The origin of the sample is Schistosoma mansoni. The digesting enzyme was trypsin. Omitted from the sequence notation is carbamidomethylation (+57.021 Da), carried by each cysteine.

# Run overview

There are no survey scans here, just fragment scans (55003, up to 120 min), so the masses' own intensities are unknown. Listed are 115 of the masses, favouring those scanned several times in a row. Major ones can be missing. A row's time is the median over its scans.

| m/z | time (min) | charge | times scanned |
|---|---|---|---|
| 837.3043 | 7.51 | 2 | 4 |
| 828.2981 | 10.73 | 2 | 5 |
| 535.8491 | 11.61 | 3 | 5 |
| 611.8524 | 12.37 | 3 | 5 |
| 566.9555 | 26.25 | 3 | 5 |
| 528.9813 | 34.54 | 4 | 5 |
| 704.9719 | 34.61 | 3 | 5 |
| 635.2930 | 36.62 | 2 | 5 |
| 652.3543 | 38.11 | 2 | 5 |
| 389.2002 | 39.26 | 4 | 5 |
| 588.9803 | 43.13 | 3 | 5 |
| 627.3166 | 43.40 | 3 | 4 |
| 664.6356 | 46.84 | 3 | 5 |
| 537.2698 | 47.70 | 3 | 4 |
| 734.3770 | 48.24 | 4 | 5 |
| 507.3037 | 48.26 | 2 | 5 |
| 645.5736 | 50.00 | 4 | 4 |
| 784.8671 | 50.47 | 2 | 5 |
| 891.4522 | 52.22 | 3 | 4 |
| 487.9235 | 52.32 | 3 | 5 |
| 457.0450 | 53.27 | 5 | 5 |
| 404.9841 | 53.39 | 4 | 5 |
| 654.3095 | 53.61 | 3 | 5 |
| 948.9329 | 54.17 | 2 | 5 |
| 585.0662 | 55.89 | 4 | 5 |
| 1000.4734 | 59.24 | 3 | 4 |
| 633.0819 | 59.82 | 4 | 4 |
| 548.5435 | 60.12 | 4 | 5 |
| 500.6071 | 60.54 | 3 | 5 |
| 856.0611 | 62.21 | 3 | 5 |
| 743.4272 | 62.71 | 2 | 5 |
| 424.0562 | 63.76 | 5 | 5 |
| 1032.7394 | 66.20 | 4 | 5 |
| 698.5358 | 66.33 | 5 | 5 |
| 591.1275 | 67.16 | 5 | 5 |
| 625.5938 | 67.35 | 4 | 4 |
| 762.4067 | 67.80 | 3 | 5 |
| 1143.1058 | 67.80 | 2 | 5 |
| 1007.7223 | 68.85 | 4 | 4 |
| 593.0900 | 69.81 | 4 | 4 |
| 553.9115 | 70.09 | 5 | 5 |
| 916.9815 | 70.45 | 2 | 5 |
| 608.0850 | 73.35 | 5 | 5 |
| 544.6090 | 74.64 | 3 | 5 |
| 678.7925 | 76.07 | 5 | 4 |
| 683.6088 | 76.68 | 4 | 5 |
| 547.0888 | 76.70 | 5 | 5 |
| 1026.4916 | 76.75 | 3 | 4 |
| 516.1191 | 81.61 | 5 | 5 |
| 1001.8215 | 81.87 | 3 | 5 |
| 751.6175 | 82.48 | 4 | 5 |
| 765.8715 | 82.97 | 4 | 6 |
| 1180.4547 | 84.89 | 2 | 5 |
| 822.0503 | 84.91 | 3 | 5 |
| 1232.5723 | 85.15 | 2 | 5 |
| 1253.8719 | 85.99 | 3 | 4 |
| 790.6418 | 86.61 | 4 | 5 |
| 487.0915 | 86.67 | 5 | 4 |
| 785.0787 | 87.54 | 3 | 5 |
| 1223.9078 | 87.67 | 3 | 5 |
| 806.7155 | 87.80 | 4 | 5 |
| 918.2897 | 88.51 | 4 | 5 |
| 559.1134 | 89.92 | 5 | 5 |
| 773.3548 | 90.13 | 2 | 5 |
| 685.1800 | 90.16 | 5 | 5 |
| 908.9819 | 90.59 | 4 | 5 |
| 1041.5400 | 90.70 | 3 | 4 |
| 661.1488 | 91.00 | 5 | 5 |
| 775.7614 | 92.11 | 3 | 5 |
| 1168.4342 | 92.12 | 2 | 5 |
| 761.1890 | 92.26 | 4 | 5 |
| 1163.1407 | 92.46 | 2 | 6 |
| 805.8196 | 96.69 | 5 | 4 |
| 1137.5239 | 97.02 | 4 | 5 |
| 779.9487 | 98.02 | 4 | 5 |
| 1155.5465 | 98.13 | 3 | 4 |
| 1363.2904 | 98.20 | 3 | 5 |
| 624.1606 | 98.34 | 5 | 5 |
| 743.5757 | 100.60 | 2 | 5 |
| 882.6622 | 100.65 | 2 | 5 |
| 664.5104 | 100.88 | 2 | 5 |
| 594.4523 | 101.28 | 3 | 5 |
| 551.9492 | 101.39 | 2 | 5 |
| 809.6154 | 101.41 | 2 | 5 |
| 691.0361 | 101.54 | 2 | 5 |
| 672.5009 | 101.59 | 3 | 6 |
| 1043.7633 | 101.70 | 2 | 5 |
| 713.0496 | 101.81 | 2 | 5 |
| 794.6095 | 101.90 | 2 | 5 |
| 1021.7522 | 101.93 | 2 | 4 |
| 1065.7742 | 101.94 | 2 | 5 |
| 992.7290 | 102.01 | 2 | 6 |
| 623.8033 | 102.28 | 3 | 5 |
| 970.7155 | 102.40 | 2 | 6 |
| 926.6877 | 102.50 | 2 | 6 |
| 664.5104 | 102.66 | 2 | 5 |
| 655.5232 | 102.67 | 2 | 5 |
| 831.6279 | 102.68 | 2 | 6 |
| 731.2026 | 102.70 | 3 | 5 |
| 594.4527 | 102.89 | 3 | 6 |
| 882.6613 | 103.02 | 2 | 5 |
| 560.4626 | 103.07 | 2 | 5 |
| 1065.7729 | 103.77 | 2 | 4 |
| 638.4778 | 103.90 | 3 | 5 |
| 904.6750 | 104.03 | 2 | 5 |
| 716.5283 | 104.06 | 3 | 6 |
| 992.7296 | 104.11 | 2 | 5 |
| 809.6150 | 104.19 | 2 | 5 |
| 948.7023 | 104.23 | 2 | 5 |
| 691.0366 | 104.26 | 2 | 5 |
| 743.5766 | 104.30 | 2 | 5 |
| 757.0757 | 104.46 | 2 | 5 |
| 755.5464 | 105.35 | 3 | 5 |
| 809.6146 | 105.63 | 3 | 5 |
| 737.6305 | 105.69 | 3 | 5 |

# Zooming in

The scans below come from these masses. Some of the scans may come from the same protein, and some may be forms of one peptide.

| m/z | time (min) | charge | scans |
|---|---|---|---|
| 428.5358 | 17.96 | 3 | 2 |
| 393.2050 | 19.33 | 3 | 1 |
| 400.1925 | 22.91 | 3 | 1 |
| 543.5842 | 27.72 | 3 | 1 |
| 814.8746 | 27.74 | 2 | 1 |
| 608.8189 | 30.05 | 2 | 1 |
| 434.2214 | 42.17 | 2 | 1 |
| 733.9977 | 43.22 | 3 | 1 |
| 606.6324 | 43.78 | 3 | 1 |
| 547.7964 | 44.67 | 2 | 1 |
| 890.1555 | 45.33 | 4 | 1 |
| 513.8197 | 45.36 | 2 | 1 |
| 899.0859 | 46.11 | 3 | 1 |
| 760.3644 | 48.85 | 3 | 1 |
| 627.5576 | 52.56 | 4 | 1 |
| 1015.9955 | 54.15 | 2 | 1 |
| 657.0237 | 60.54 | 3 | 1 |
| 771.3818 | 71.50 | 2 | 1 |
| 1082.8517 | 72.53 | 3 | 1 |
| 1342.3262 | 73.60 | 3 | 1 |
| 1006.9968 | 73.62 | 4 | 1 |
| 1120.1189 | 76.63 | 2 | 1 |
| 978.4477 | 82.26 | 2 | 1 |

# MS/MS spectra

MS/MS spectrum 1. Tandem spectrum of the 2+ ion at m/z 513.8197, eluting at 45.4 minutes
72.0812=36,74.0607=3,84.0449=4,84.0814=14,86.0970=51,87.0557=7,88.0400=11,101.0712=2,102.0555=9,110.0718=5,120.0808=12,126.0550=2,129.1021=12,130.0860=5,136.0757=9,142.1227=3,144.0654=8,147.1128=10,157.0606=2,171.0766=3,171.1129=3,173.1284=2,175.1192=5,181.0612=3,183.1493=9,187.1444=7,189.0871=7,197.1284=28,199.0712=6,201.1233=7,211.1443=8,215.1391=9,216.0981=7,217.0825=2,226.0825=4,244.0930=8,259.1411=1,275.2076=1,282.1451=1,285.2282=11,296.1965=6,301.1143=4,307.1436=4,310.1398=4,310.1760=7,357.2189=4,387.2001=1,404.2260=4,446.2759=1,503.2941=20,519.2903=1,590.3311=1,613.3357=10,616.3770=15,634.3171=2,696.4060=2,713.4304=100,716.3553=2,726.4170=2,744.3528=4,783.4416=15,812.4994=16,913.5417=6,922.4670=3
Ranked matches:
1. ITVPLVQTR (confident)
Explained peaks:
- y6, 713.43
- Imm-L/I, 86.10
- Imm-V, 72.08
- b2-H2O, 197.13
- y4, 503.29
- y7, 812.50
- y5, 616.38
- internal PL-CO, 183.15
- b2, 215.14
- internal PL, 211.14
- a2, 187.14
- internal TV, 201.12
- b3-H2O, 296.20
- y8, 913.54
- y1, 175.12
- Imm-Q-NH3, 84.04
- y6²⁺, 357.22
- y3, 404.23
- Imm-T, 74.06
- y6-NH3, 696.41
- internal TV-CO, 173.13
- Imm-Q, 101.07
- y2-NH3, 259.14
- y3-NH3, 387.20

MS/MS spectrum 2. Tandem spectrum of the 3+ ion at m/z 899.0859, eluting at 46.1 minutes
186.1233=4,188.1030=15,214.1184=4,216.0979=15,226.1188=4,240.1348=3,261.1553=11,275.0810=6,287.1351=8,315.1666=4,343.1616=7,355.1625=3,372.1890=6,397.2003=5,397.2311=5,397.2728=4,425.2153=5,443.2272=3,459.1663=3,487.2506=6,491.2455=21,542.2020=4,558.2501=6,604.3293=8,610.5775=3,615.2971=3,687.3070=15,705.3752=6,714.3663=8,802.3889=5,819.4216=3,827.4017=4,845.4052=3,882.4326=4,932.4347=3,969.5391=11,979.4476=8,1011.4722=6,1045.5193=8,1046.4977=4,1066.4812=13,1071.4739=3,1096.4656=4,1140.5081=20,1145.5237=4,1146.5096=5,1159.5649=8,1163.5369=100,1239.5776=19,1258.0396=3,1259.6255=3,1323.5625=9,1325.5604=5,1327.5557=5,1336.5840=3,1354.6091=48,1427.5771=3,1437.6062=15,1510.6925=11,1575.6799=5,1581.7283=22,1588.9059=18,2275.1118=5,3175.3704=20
Ranked matches:
1. IEKDEVMSLNVNCPSCNTLTENK (confident)
Explained peaks:
- y10, 1163.54
- y4, 491.25
- internal NT, 216.10
- y12, 1437.61
- internal NT-CO, 188.10
- y9, 1066.48
- y2, 261.16
- y11, 1323.56
- b10, 1159.56
- b6, 714.37
- y5, 604.33
- b9, 1045.52
- y8, 979.45
- y6, 705.38
- y3-H2O, 372.19
- internal NC, 275.08
- y10-NH3, 1146.51
- y7-NH3, 802.39
- internal SLN, 315.17
- b7-H2O, 827.40
- y10-H2O, 1145.52
- internal NV, 214.12
- internal NV-CO, 186.12
- b5, 615.30
- y7, 819.42
- b8, 932.43
- b7, 845.41
- internal NCPS, 459.17

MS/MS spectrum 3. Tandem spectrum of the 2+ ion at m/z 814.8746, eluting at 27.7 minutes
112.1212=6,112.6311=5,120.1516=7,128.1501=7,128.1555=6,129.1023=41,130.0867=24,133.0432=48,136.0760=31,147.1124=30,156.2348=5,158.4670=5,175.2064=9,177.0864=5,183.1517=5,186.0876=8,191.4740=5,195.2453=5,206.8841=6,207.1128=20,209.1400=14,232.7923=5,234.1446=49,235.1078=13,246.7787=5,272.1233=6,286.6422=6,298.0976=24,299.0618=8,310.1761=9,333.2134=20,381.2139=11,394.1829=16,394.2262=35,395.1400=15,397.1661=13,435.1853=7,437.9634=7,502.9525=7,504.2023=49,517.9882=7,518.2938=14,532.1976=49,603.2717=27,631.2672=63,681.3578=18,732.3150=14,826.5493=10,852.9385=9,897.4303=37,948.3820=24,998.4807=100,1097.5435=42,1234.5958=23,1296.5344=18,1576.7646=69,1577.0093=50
Ranked matches:
1. YACHVTSEYGQVSK (confident)
Explained peaks:
- y9, 998.48
- b5, 631.27
- y2, 234.14
- a4, 504.20
- b4, 532.20
- Imm-C(cam), 133.04
- y10, 1097.54
- y1-H2O, 129.10
- y8, 897.43
- Imm-Y, 136.08
- y1, 147.11
- a5, 603.27
- internal CH, 298.10
- y1-NH3, 130.09
- b8, 948.38
- y11, 1234.60
- y3, 333.21
- a2, 207.11
- b11, 1296.53
- y6, 681.36
- b3, 395.14
- y5, 518.29
- b6, 732.32
- internal CHV, 397.17
- b2, 235.11
- internal GQ, 186.09

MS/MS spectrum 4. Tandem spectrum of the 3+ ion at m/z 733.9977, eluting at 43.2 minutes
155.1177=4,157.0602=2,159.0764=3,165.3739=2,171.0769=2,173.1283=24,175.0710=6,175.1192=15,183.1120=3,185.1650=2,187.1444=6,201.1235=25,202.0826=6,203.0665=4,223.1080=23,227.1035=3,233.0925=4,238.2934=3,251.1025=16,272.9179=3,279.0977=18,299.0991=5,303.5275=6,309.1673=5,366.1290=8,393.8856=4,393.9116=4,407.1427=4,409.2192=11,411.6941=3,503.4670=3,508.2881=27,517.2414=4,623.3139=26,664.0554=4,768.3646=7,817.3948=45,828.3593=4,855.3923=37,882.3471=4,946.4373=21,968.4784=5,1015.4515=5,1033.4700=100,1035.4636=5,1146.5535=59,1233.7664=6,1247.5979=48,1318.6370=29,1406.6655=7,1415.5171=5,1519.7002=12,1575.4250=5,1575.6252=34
Ranked matches:
1. LSYDSDNSATLSEGHDVSFR (confident)
Explained peaks:
- y9, 1033.47
- y10, 1146.55
- y11, 1247.60
- y7, 817.39
- y12, 1318.64
- y4, 508.29
- y5, 623.31
- b2, 201.12
- a2, 173.13
- internal SY-CO, 223.11
- y8, 946.44
- internal YD, 279.10
- internal SY, 251.10
- y1, 175.12
- y14, 1519.70
- y3, 409.22
- internal SYD, 366.13
- internal NS, 202.08
- internal DS-CO, 175.07
- y9-H2O, 1015.45
- internal SY-H2O, 233.09
- b8, 882.35
- internal DS, 203.07
- y9²⁺, 517.24
- internal SA, 159.08
- b2-H2O, 183.11

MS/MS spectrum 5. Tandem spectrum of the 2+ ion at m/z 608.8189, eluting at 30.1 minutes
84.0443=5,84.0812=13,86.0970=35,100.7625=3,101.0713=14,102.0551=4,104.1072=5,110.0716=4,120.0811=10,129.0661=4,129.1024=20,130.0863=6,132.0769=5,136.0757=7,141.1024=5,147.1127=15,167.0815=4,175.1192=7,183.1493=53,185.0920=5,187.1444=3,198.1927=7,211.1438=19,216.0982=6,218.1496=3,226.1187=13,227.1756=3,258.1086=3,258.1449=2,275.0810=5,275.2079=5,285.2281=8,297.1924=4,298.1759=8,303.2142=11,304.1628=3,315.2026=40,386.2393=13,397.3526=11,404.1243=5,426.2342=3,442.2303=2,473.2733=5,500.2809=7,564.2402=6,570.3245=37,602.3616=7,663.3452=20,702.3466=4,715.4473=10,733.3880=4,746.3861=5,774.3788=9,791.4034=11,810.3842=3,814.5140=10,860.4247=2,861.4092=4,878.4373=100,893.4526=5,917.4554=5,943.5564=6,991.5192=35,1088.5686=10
Ranked matches:
1. GAPLSQYNAPAK (confident)
Explained peaks:
- y8, 878.44
- internal PL-CO, 183.15
- y3, 315.20
- y9, 991.52
- Imm-L/I, 86.10
- y6, 663.35
- y1-H2O, 129.10
- internal PL, 211.14
- y1, 147.11
- a2, 101.07
- Imm-K-NH3, 84.08
- b3, 226.12
- y4, 386.24
- y7, 791.40
- y10, 1088.57
- y7-NH3, 774.38
- y3-NH3, 298.18
- Imm-Y, 136.08
- y5, 500.28
- internal SQ, 216.10
- y1-NH3, 130.09
- Imm-Q-NH3, 84.04
- y3-H2O, 297.19
- y8-NH3, 861.41
- b2, 129.07
- y2, 218.15
- b5, 426.23
- y8-H2O, 860.42

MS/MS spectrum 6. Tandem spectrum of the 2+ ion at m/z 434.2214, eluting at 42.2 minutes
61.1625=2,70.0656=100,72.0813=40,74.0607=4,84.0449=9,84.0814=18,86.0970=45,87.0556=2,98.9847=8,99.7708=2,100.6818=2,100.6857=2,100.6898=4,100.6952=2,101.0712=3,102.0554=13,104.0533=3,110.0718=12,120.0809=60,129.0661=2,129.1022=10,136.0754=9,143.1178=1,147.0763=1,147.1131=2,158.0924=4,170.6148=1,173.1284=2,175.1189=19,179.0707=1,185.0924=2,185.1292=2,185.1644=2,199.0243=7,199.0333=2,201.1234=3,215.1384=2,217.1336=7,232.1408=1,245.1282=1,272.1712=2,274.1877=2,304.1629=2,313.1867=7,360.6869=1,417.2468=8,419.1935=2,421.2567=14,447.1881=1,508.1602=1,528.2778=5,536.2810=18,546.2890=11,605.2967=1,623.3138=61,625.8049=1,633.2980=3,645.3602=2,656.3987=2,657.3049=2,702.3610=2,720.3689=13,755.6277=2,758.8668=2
Ranked matches:
1. FPSDFVR (confident)
Explained peaks:
- Imm-P, 70.07
- y5, 623.31
- Imm-F, 120.08
- Imm-V, 72.08
- y1, 175.12
- y4, 536.28
- y3, 421.26
- y6, 720.37
- a2, 217.13
- y1-NH3, 158.09
- internal PS, 185.09
- y6-H2O, 702.36
- a4, 419.19
- a3, 304.16
- y2, 274.19
- b2, 245.13
- y6²⁺, 360.69
- b4, 447.19
Further peaks fit a co-eluting peptide: KLAITEVELER (3+), giving y3 417.25, y4 546.29, y5 645.36, b6 656.40

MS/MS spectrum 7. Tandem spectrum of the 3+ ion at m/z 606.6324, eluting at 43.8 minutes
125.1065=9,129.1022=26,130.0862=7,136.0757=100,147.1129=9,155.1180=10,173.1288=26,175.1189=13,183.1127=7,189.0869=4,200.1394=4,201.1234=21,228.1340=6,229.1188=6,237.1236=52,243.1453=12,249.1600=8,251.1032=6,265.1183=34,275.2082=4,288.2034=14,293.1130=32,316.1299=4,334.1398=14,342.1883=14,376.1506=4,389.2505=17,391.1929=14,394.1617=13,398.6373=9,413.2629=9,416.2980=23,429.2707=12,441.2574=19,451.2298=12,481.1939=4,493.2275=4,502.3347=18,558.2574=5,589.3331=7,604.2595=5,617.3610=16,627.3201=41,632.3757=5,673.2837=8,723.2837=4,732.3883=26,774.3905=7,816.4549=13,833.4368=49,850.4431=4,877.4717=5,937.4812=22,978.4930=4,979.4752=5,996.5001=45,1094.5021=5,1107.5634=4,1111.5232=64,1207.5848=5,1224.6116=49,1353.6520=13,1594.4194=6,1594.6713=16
Ranked matches:
1. LSTYELDYTDDINKK (confident)
Explained peaks:
- Imm-Y, 136.08
- y9, 1111.52
- internal TY-CO, 237.12
- y10, 1224.61
- y7, 833.44
- y8, 996.50
- internal TY, 265.12
- internal YE, 293.11
- a2, 173.13
- y1-H2O, 129.10
- y6, 732.39
- b2, 201.12
- y4, 502.33
- y3, 389.25
- y5, 617.36
- internal TYE, 394.16
- y11, 1353.65
- internal NK, 243.15
- y1, 147.11
- b2-H2O, 183.11
- y1-NH3, 130.09
- internal IN, 228.13
- internal LD, 229.12
- y9-NH3, 1094.50
- y8-NH3, 979.48
- y10-NH3, 1207.58
- internal LDYT, 493.23
- internal TYE-H2O, 376.15
- internal IN-CO, 200.14
- internal ST, 189.09
- internal STYE, 481.19
- y8-H2O, 978.49
- y2, 275.21

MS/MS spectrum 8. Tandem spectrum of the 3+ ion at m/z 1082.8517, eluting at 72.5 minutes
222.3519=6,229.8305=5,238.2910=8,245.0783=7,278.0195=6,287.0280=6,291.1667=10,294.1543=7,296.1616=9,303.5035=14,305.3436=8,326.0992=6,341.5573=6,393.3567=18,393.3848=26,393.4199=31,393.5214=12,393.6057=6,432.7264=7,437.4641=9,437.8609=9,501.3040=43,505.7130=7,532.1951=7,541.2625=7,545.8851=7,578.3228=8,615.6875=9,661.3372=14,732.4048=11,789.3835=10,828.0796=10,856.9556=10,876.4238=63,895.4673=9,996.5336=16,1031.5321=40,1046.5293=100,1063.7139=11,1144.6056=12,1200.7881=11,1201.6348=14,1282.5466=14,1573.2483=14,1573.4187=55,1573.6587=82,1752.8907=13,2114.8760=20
Ranked matches:
1. AIGTPESNIIECVDIDECAIGISQCPIGSK (tentative)
Explained peaks:
- y10, 1046.53
- y8, 876.42
- y5, 501.30
- b10, 996.53
- y6, 661.34
- y7, 789.38
- y3, 291.17
- internal PESNI, 541.26

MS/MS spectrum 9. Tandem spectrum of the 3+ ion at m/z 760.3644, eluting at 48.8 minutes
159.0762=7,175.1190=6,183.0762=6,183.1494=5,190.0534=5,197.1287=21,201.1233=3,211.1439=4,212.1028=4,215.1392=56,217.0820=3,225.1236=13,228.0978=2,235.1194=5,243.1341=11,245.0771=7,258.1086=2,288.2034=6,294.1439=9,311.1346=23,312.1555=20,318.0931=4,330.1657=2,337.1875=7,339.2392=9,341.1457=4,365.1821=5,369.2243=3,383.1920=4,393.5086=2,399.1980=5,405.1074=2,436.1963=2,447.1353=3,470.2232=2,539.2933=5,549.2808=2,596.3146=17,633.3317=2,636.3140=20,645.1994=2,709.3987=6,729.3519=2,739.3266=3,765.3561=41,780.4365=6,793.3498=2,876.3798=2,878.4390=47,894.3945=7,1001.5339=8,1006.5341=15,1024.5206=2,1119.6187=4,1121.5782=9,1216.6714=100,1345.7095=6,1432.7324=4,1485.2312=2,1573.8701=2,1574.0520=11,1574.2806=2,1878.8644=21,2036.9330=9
Ranked matches:
1. ELSASDDESEPLKIESLCTR (confident)
Explained peaks:
- y10, 1216.67
- a2, 215.14
- y7, 878.44
- y6, 765.36
- y16, 1878.86
- b3-H2O, 312.16
- y5, 636.31
- y8, 1006.53
- b2-H2O, 225.12
- b2, 243.13
- y18, 2036.93
- internal PLK, 339.24
- internal SA, 159.08
- internal DE, 245.08
- y11, 1345.71
- y1, 175.12
- internal PL-CO, 183.15
- internal SDD, 318.09
- y12, 1432.73
- y9, 1119.62
- b4-H2O, 383.19
- internal PL, 211.14
- internal SDDE, 447.14
- internal ES, 217.08
- internal LS, 201.12
- b3, 330.17
- y3, 436.20
- b5-H2O, 470.22
- y4, 549.28

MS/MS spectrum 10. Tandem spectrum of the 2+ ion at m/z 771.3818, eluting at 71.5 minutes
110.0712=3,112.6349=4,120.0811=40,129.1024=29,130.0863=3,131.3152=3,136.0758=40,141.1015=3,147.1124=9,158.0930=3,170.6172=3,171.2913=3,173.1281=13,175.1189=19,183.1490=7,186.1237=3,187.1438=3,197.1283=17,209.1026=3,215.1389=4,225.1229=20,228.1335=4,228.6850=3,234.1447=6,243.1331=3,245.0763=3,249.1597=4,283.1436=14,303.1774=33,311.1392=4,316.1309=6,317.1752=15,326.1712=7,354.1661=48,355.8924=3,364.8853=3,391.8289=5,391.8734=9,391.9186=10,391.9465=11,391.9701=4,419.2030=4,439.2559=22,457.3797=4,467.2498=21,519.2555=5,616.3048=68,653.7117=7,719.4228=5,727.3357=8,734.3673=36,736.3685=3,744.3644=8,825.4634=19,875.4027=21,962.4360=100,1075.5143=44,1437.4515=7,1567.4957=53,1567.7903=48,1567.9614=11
Ranked matches:
1. [-17.0265]-QLEIISMQPTDAGR (confident)
Explained peaks:
- y9, 962.44
- y6, 616.30
- b3, 354.17
- y10, 1075.51
- y3, 303.18
- a4, 439.26
- y8, 875.40
- b4, 467.25
- b2, 225.12
- y1, 175.12
- a2, 197.13
- y7, 744.36
- y7-NH3, 727.34
- a3, 326.17
- y5, 519.26
- internal LE-CO, 215.14
- internal LE, 243.13
- y1-NH3, 158.09

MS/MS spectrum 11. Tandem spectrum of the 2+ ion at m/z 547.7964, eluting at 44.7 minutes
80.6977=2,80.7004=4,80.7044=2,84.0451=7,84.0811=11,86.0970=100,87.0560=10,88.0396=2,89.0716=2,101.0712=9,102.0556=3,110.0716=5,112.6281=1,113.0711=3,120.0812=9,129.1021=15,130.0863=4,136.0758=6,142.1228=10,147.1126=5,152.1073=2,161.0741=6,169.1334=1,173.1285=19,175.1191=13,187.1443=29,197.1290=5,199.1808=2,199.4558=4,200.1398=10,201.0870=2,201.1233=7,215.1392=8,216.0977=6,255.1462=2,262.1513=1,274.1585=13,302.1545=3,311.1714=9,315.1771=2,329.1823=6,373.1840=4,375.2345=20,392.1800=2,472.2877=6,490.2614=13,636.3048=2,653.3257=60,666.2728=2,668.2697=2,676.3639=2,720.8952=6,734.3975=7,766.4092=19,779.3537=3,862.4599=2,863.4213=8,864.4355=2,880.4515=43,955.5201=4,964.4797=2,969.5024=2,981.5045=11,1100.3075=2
Ranked matches:
1. ITNIYDLSR (confident)
Explained peaks:
- Imm-L/I, 86.10
- y5, 653.33
- y7, 880.45
- a2, 187.14
- y3, 375.23
- y6, 766.41
- internal LS-CO, 173.13
- y1, 175.12
- y4, 490.26
- y8, 981.50
- Imm-N, 87.06
- b3-H2O, 311.17
- y7-NH3, 863.42
- b2, 215.14
- internal LS, 201.12
- b3, 329.18
- Imm-Y, 136.08
- internal TN, 216.10
- b2-H2O, 197.13
- y8-NH3, 964.48
- y5-NH3, 636.30
- Imm-D, 88.04
- internal IYD, 392.18
- y2, 262.15

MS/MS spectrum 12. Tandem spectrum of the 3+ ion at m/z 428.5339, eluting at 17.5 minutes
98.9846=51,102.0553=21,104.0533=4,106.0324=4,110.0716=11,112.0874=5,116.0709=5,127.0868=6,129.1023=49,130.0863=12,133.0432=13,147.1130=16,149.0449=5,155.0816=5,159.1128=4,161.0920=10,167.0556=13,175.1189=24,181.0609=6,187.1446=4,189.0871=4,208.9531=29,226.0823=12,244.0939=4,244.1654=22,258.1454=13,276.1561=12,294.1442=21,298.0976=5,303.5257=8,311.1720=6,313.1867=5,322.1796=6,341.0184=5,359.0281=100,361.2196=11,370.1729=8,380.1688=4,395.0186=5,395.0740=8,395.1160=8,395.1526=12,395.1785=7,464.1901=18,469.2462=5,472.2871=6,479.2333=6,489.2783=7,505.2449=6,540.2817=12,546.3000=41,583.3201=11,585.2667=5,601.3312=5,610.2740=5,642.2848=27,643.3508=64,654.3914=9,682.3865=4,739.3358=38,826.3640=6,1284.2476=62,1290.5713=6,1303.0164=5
Ranked matches:
1. ENITSPGGHDEK (confident)
Explained peaks:
- y1-H2O, 129.10
- y7, 739.34
- y6, 642.28
- a1, 102.06
- y1, 147.11
- y2-H2O, 258.15
- y2, 276.16
- y1-NH3, 130.09
- b2-H2O, 226.08
- Imm-H, 110.07
- y7²⁺, 370.17
- y8, 826.36
- y5, 585.27
- b2, 244.09
Further peaks fit a co-eluting peptide: AKDPGATPGQSVR (3+), giving y1 175.12, y3 361.22, y4 489.28, b6 540.28, y5 546.30, y6 643.35

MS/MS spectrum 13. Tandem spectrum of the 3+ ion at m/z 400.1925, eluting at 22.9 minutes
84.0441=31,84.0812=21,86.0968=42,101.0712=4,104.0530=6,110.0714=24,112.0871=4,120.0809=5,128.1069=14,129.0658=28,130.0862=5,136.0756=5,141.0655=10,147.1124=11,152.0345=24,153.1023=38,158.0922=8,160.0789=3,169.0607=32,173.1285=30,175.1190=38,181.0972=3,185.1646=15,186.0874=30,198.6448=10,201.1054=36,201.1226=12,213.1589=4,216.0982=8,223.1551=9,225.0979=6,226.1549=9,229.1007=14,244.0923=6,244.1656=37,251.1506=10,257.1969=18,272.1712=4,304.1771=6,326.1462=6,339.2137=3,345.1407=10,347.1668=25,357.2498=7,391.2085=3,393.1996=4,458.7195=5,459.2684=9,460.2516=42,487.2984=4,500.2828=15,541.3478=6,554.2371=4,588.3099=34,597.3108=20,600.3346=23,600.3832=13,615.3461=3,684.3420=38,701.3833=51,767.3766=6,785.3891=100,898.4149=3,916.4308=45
Ranked matches:
1. GQPMTSHLGDR (confident)
Explained peaks:
- y7, 785.39
- y8, 916.43
- Imm-L/I, 86.10
- y4, 460.25
- y1, 175.12
- y6, 684.34
- internal PM-CO, 201.11
- b2-NH3, 169.06
- Imm-Q-NH3, 84.04
- b2, 186.09
- y3, 347.17
- Imm-H, 110.07
- y5, 597.31
- internal PM, 229.10
- internal HL, 251.15
- internal HL-CO, 223.16
- a2, 158.09
- y7-H2O, 767.38
- internal SH, 225.10
- Imm-M, 104.05
- internal TSH, 326.15
- y8²⁺, 458.72
- Imm-Q, 101.07
- y7²⁺, 393.20
- internal PMTSH, 554.24
- Imm-R-NH3, 112.09
- y8-H2O, 898.41

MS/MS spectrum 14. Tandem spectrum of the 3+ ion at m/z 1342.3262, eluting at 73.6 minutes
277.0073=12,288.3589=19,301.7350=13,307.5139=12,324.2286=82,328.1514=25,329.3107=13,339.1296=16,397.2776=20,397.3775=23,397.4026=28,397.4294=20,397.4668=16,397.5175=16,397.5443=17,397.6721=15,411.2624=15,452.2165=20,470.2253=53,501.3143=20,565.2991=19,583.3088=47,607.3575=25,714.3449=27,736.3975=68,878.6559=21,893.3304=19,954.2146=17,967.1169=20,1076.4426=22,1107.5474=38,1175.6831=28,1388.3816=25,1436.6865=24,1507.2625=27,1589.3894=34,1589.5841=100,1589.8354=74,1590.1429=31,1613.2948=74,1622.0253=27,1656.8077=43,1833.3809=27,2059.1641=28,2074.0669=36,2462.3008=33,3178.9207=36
Ranked matches:
1. DGSPILMSPDGDYFVIQDQGQSLTVVRPTGDEVGIYR (tentative)
Explained peaks:
- y6, 736.40
- b5, 470.23
- b6, 583.31
- b7, 714.34
- y5, 607.36
- b5-H2O, 452.22
- b6-H2O, 565.30
- b4-H2O, 339.13

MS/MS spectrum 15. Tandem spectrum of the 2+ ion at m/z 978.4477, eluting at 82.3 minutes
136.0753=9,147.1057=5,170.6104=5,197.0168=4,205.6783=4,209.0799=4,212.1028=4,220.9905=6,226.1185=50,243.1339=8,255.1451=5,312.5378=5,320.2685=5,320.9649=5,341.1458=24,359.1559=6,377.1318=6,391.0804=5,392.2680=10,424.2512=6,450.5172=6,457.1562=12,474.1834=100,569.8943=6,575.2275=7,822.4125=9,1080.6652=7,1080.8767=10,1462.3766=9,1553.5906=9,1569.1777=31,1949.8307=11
Ranked matches:
1. TGAELLEEYDIFTPQDD (fairly confident)
Explained peaks:
- y4, 474.18
- internal PQ, 226.12
- b4-H2O, 341.15
- y4-NH3, 457.16
- Imm-Y, 136.08
- internal EL, 243.13
- y5, 575.23
- y3, 377.13
- b4, 359.16
- b3-H2O, 212.10

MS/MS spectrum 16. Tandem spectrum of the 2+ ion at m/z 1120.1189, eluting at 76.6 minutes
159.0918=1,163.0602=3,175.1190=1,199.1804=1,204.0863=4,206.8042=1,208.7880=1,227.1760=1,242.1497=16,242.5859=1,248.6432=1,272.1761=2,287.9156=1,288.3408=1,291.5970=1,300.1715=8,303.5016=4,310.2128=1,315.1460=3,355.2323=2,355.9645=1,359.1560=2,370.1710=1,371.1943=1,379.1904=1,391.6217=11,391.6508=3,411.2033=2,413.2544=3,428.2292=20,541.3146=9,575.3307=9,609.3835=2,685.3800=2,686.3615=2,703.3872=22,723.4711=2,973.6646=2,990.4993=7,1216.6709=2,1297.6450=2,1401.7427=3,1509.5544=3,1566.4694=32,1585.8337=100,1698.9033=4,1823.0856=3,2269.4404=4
Ranked matches:
1. IQWLLPSGQLITADQPGVFR (confident)
Explained peaks:
- y15, 1585.83
- y6, 703.39
- b3, 428.23
- b2, 242.15
- b4, 541.31
- y5, 575.33
- internal WL, 300.17
- y9, 990.50
- y16, 1698.90
- internal WLL, 413.25
- y13, 1401.74
- internal QW, 315.15
- y11, 1216.67
- internal WL-CO, 272.18
- b3-NH3, 411.20
- y6-NH3, 686.36
- internal QLI, 355.23
- Imm-W, 159.09
- y1, 175.12
- internal LL, 227.18
- internal PSGQ, 370.17
- internal LL-CO, 199.18

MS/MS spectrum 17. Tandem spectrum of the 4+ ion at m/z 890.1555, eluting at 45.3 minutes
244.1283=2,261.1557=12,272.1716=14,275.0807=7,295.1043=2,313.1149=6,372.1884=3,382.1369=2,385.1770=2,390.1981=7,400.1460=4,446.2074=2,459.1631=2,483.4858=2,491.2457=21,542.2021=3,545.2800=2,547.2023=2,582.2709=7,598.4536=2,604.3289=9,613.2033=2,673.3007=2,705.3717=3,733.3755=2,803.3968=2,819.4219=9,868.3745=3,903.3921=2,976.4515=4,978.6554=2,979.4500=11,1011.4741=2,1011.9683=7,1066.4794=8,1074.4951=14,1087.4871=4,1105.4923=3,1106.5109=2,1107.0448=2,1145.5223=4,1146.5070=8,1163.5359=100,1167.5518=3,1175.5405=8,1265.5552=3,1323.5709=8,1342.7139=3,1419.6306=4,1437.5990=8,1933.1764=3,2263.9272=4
Relative to scan 2, this peptide measures about 862.36 Da heavier. Recurring here: that scan's y5, y6, y7, y8, y9, y10, y11 and y12.
Ranked matches:
1. ESNSETSKIEKDEVMSLNVNCPSCNTLTENK (confident)
Explained peaks:
- y10, 1163.54
- y4, 491.25
- y2, 261.16
- y8, 979.45
- y5, 604.33
- y7, 819.42
- y11, 1323.57
- y12, 1437.60
- y9, 1066.48
- y10-NH3, 1146.51
- y10²⁺, 582.27
- y3, 390.20
- internal NC, 275.08
- b3-H2O, 313.11
- y10-H2O, 1145.52
- b9, 976.45
- b4-H2O, 400.15
- b10-H2O, 1087.49
- y6, 705.37
- b10, 1105.49
- y3-H2O, 372.19
- b18²⁺, 1011.47
- internal MSLN, 446.21
- internal PSCNTL, 673.30
- y2-NH3, 244.13
- internal NCPS, 459.16
- b5, 547.20

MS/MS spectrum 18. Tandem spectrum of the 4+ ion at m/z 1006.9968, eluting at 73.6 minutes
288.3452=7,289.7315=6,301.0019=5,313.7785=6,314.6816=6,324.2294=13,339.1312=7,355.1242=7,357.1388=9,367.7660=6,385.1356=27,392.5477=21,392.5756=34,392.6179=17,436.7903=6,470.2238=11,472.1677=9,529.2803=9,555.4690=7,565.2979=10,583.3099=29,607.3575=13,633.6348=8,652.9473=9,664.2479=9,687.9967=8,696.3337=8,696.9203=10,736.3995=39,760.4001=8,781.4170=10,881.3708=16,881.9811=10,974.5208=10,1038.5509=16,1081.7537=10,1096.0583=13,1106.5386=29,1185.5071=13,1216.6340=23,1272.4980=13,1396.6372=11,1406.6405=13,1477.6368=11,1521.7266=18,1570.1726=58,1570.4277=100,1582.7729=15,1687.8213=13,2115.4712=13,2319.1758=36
Ranked matches:
1. DGSPILMSPDGDYFVIQDQGQSLTVVRPTGDEVGIYR (tentative)
Explained peaks:
- y6, 736.40
- y10, 1106.54
- b6, 583.31
- internal PDGD, 385.14
- b12, 1185.51
- y5, 607.36
- internal PIL, 324.23
- b14-H2O, 1477.64
- b5, 470.22
- b6-H2O, 565.30
- y14²⁺, 781.42
- b4, 357.14
- b7-H2O, 696.33
- b4-H2O, 339.13

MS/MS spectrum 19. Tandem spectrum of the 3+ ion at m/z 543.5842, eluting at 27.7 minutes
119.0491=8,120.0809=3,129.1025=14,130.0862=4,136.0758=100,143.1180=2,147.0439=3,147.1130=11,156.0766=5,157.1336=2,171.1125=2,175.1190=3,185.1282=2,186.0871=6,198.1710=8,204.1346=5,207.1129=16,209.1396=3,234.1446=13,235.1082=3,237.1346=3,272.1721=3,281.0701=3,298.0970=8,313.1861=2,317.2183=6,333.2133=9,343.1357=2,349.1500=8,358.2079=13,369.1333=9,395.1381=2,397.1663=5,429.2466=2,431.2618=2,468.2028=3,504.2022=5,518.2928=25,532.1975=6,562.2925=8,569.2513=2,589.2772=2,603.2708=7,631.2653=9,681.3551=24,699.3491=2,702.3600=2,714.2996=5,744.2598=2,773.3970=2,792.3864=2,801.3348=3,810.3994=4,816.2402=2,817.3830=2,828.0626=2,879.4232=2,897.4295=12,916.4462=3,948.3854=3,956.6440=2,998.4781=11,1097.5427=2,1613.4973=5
Same neutral mass as scan 3, in a different charge state and at about the same time. Shared peaks include that scan's y1, y2, y3, y5, y6, y8, y9 and y10.
Ranked matches:
1. YACHVTSEYGQVSK (confident)
Explained peaks:
- Imm-Y, 136.08
- y5, 518.29
- y6, 681.36
- a2, 207.11
- y1-H2O, 129.10
- y2, 234.14
- y8, 897.43
- y1, 147.11
- y9, 998.48
- internal ACH, 369.13
- y3, 333.21
- b5, 631.27
- internal YGQ, 349.15
- internal CH, 298.10
- a5, 603.27
- internal GQ, 186.09
- b4, 532.20
- a4, 504.20
- internal CHV, 397.17
- b6-H2O, 714.30
- y1-NH3, 130.09
- y7, 810.40
- internal ACHV, 468.20
- internal HV, 237.13
- internal HV-CO, 209.14
- b8, 948.39
- b2, 235.11
- b7-H2O, 801.33
- y8-H2O, 879.42
- y7-H2O, 792.39
- y10, 1097.54
- b3, 395.14

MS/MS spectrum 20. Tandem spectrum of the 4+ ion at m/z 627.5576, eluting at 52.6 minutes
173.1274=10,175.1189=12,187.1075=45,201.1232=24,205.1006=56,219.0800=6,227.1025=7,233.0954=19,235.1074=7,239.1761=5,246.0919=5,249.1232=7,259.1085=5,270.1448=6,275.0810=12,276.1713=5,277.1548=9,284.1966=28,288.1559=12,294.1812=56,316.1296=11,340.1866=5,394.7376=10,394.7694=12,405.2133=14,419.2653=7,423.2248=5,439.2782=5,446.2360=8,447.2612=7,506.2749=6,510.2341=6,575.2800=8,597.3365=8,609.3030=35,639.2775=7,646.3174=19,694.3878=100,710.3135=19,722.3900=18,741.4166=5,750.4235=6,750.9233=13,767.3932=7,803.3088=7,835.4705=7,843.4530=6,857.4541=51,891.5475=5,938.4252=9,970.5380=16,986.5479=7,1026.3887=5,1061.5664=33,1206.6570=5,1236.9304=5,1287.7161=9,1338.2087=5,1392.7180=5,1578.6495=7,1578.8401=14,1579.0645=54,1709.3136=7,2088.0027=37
Ranked matches:
1. SVTMNCEADGRPKPEIIWEFK (confident)
Explained peaks:
- y2, 294.18
- b2, 187.11
- y4, 609.30
- y8, 1061.57
- y5, 722.39
- y3-H2O, 405.21
- b3, 288.16
- y2-NH3, 277.15
- y6, 835.47
- y12²⁺, 750.42
- b3-H2O, 270.14
- y14²⁺, 843.45
- y12-H2O²⁺, 741.42
- y2-H2O, 276.17
- internal PEI, 340.19
- y3, 423.22
- internal GRPK, 439.28

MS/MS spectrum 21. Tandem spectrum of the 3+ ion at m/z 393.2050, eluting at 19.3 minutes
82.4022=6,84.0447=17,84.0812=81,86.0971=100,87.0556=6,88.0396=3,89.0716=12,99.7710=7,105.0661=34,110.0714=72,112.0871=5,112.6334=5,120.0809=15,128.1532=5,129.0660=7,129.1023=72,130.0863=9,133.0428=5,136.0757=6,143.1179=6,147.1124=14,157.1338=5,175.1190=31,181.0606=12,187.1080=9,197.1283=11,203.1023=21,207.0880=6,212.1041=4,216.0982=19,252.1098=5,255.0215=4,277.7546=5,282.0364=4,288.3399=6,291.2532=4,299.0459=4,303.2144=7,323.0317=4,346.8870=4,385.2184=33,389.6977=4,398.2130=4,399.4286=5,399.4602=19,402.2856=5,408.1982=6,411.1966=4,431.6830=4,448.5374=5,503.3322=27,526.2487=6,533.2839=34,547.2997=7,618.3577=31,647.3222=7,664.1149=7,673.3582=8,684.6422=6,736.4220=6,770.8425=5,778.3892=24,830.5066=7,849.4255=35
Ranked matches:
1. SQIACDTVKR (confident)
Explained peaks:
- Imm-L/I, 86.10
- Imm-K-NH3, 84.08
- y7, 849.43
- y1, 175.12
- y5, 618.36
- y4, 503.33
- y6, 778.39
- b2, 216.10
- Imm-Q-NH3, 84.04
- y2, 303.21
- y3, 402.29
- Imm-C(cam), 133.04
- Imm-R-NH3, 112.09
- y6²⁺, 389.70
- Imm-D, 88.04

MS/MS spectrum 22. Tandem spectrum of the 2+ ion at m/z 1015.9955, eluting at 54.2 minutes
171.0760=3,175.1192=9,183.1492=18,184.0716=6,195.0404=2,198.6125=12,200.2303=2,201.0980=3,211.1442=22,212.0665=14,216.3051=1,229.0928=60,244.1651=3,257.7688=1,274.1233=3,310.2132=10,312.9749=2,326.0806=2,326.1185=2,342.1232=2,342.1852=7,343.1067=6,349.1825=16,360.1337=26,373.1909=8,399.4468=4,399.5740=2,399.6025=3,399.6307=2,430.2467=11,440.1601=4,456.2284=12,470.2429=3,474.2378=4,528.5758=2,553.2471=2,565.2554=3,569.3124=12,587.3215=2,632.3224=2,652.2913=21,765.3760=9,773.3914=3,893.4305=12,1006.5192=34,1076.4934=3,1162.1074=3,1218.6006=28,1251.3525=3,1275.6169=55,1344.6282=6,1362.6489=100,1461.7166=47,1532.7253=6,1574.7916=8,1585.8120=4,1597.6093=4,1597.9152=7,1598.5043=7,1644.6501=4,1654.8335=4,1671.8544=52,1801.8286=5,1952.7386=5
Ranked matches:
1. NNMPIVSGPDIQISTDSSR (confident)
Explained peaks:
- y13, 1362.65
- b2, 229.09
- y12, 1275.62
- y16, 1671.85
- y14, 1461.72
- y9, 1006.52
- y11, 1218.60
- b3, 360.13
- internal PI, 211.14
- y6, 652.29
- internal PI-CO, 183.15
- y3, 349.18
- b2-NH3, 212.07
- y8, 893.43
- internal NMPI, 456.23
- internal PIV, 310.21
- y7, 765.38
- y1, 175.12
- y15, 1574.79
- internal MPI, 342.19
- b3-NH3, 343.11
- y13-H2O, 1344.63
- y16-NH3, 1654.83
- b4-NH3, 440.16
- y5, 565.26
- a2, 201.10
- b5-NH3, 553.25
- b3-H2O, 342.12

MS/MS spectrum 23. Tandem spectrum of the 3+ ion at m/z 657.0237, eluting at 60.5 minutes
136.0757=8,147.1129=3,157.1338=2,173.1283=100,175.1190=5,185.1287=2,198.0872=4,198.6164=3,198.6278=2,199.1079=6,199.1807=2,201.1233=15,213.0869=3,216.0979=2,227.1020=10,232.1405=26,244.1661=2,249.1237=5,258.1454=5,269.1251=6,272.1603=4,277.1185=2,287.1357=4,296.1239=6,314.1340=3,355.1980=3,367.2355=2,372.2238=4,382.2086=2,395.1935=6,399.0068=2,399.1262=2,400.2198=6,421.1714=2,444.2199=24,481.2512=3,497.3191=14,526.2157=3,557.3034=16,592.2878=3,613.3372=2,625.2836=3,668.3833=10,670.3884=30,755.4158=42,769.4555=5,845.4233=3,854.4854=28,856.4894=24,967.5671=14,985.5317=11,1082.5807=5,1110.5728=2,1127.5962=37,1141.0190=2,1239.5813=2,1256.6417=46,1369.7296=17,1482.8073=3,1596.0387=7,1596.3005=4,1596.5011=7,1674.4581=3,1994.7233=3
Ranked matches:
1. TVGASALLECLVSGNPRPK (fairly confident)
Explained peaks:
- a2, 173.13
- y11, 1256.64
- y7, 755.42
- y10, 1127.60
- y8, 854.49
- y12, 1369.73
- b2, 201.12
- y9, 967.57
- y4, 497.32
- y6, 668.38
- internal GNP, 269.13
- b3, 258.15
- internal SAL, 272.16
- internal GASA, 287.14
- internal GAS-H2O, 198.09
- y13, 1482.81
- y1, 147.11
- internal AL, 185.13
- y2, 244.17
- y10-NH3, 1110.57
- internal AL-CO, 157.13
- internal GAS, 216.10

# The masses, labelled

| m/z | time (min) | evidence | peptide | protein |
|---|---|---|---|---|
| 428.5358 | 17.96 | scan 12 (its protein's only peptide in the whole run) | ENITSPGGHDEK | Alpha N-terminal protein methyltransferase 1 (A0A5K4F2C4) (rests on one peptide) |
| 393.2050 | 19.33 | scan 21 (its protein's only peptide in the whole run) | SQIACDTVKR | Putative clathrin coat associated protein ap-50 (A0A3Q0KDL4) (rests on one peptide) |
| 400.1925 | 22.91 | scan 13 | GQPMTSHLGDR | Hemicentin-1 (A0A5K4FDL1) |
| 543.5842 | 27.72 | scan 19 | YACHVTSEYGQVSK | Hemicentin-1 (A0A5K4FDL1) |
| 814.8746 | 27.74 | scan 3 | YACHVTSEYGQVSK | Hemicentin-1 (A0A5K4FDL1) |
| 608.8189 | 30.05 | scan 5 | GAPLSQYNAPAK | Hemicentin-1 (A0A5K4FDL1) |
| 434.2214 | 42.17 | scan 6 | FPSDFVR | Hemicentin-1 (A0A5K4FDL1) |
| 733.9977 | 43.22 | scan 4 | LSYDSDNSATLSEGHDVSFR | Miff domain-containing protein (A0A5K4F3G8) |
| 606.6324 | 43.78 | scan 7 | LSTYELDYTDDINKK | Miff domain-containing protein (A0A5K4F3G8) |
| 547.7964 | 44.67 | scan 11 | ITNIYDLSR | Putative zinc finger protein (A0A3Q0KMC4) |
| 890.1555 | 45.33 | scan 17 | ESNSETSKIEKDEVMSLNVNCPSCNTLTENK | Putative zinc finger protein (A0A3Q0KMC4) |
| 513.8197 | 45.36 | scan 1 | ITVPLVQTR | Hemicentin-1 (A0A5K4FDL1) |
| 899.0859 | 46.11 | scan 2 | IEKDEVMSLNVNCPSCNTLTENK | Putative zinc finger protein (A0A3Q0KMC4) |
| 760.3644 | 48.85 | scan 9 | ELSASDDESEPLKIESLCTR | Putative zinc finger protein (A0A3Q0KMC4) |
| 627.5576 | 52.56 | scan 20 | SVTMNCEADGRPKPEIIWEFK | Hemicentin-1 (A0A5K4FDL1) |
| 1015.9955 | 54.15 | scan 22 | NNMPIVSGPDIQISTDSSR | Hemicentin-1 (A0A5K4FDL1) |
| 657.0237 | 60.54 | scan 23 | TVGASALLECLVSGNPRPK | Hemicentin-1 (A0A5K4FDL1) |
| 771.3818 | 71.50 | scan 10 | [-17.0265]-QLEIISMQPTDAGR | Hemicentin-1 (A0A5K4FDL1) |
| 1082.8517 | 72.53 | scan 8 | AIGTPESNIIECVDIDECAIGISQCPIGSK (uncertain) | Hemicentin-1 (A0A5K4FDL1), if the peptide is right |
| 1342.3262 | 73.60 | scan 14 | DGSPILMSPDGDYFVIQDQGQSLTVVRPTGDEVGIYR (uncertain) | Hemicentin-1 (A0A5K4FDL1), if the peptide is right |
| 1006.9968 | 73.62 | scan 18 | DGSPILMSPDGDYFVIQDQGQSLTVVRPTGDEVGIYR (uncertain) | Hemicentin-1 (A0A5K4FDL1), if the peptide is right |
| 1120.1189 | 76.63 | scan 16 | IQWLLPSGQLITADQPGVFR | Hemicentin-1 (A0A5K4FDL1) |
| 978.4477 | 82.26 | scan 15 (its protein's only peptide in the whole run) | TGAELLEEYDIFTPQDD | Essential MCU regulator, mitochondrial (A0A3Q0KQ20) (rests on one peptide) |

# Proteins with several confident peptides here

- Scans 1, 3, 5, 6, 10, 13, 16, 19, 20, 22 and 23: 10 peptides of Hemicentin-1 (A0A5K4FDL1). These scans cover residues 1908-1921, 1946-1964, 1989-2002, 2178-2205, 2427-2433, 2466-2477, 2628-2647 and 2798-2829 of its 4331 residues. Scans 8, 14 and 18 may belong here too.
- Scans 2, 9, 11 and 17: 4 peptides of Putative zinc finger protein (A0A3Q0KMC4). These scans cover residues 4-23, 222-252 and 298-306 of its 442 residues.
- Scans 4 and 7: 2 peptides of Miff domain-containing protein (A0A5K4F3G8). These scans cover residues 8-22 and 29-48 of its 188 residues.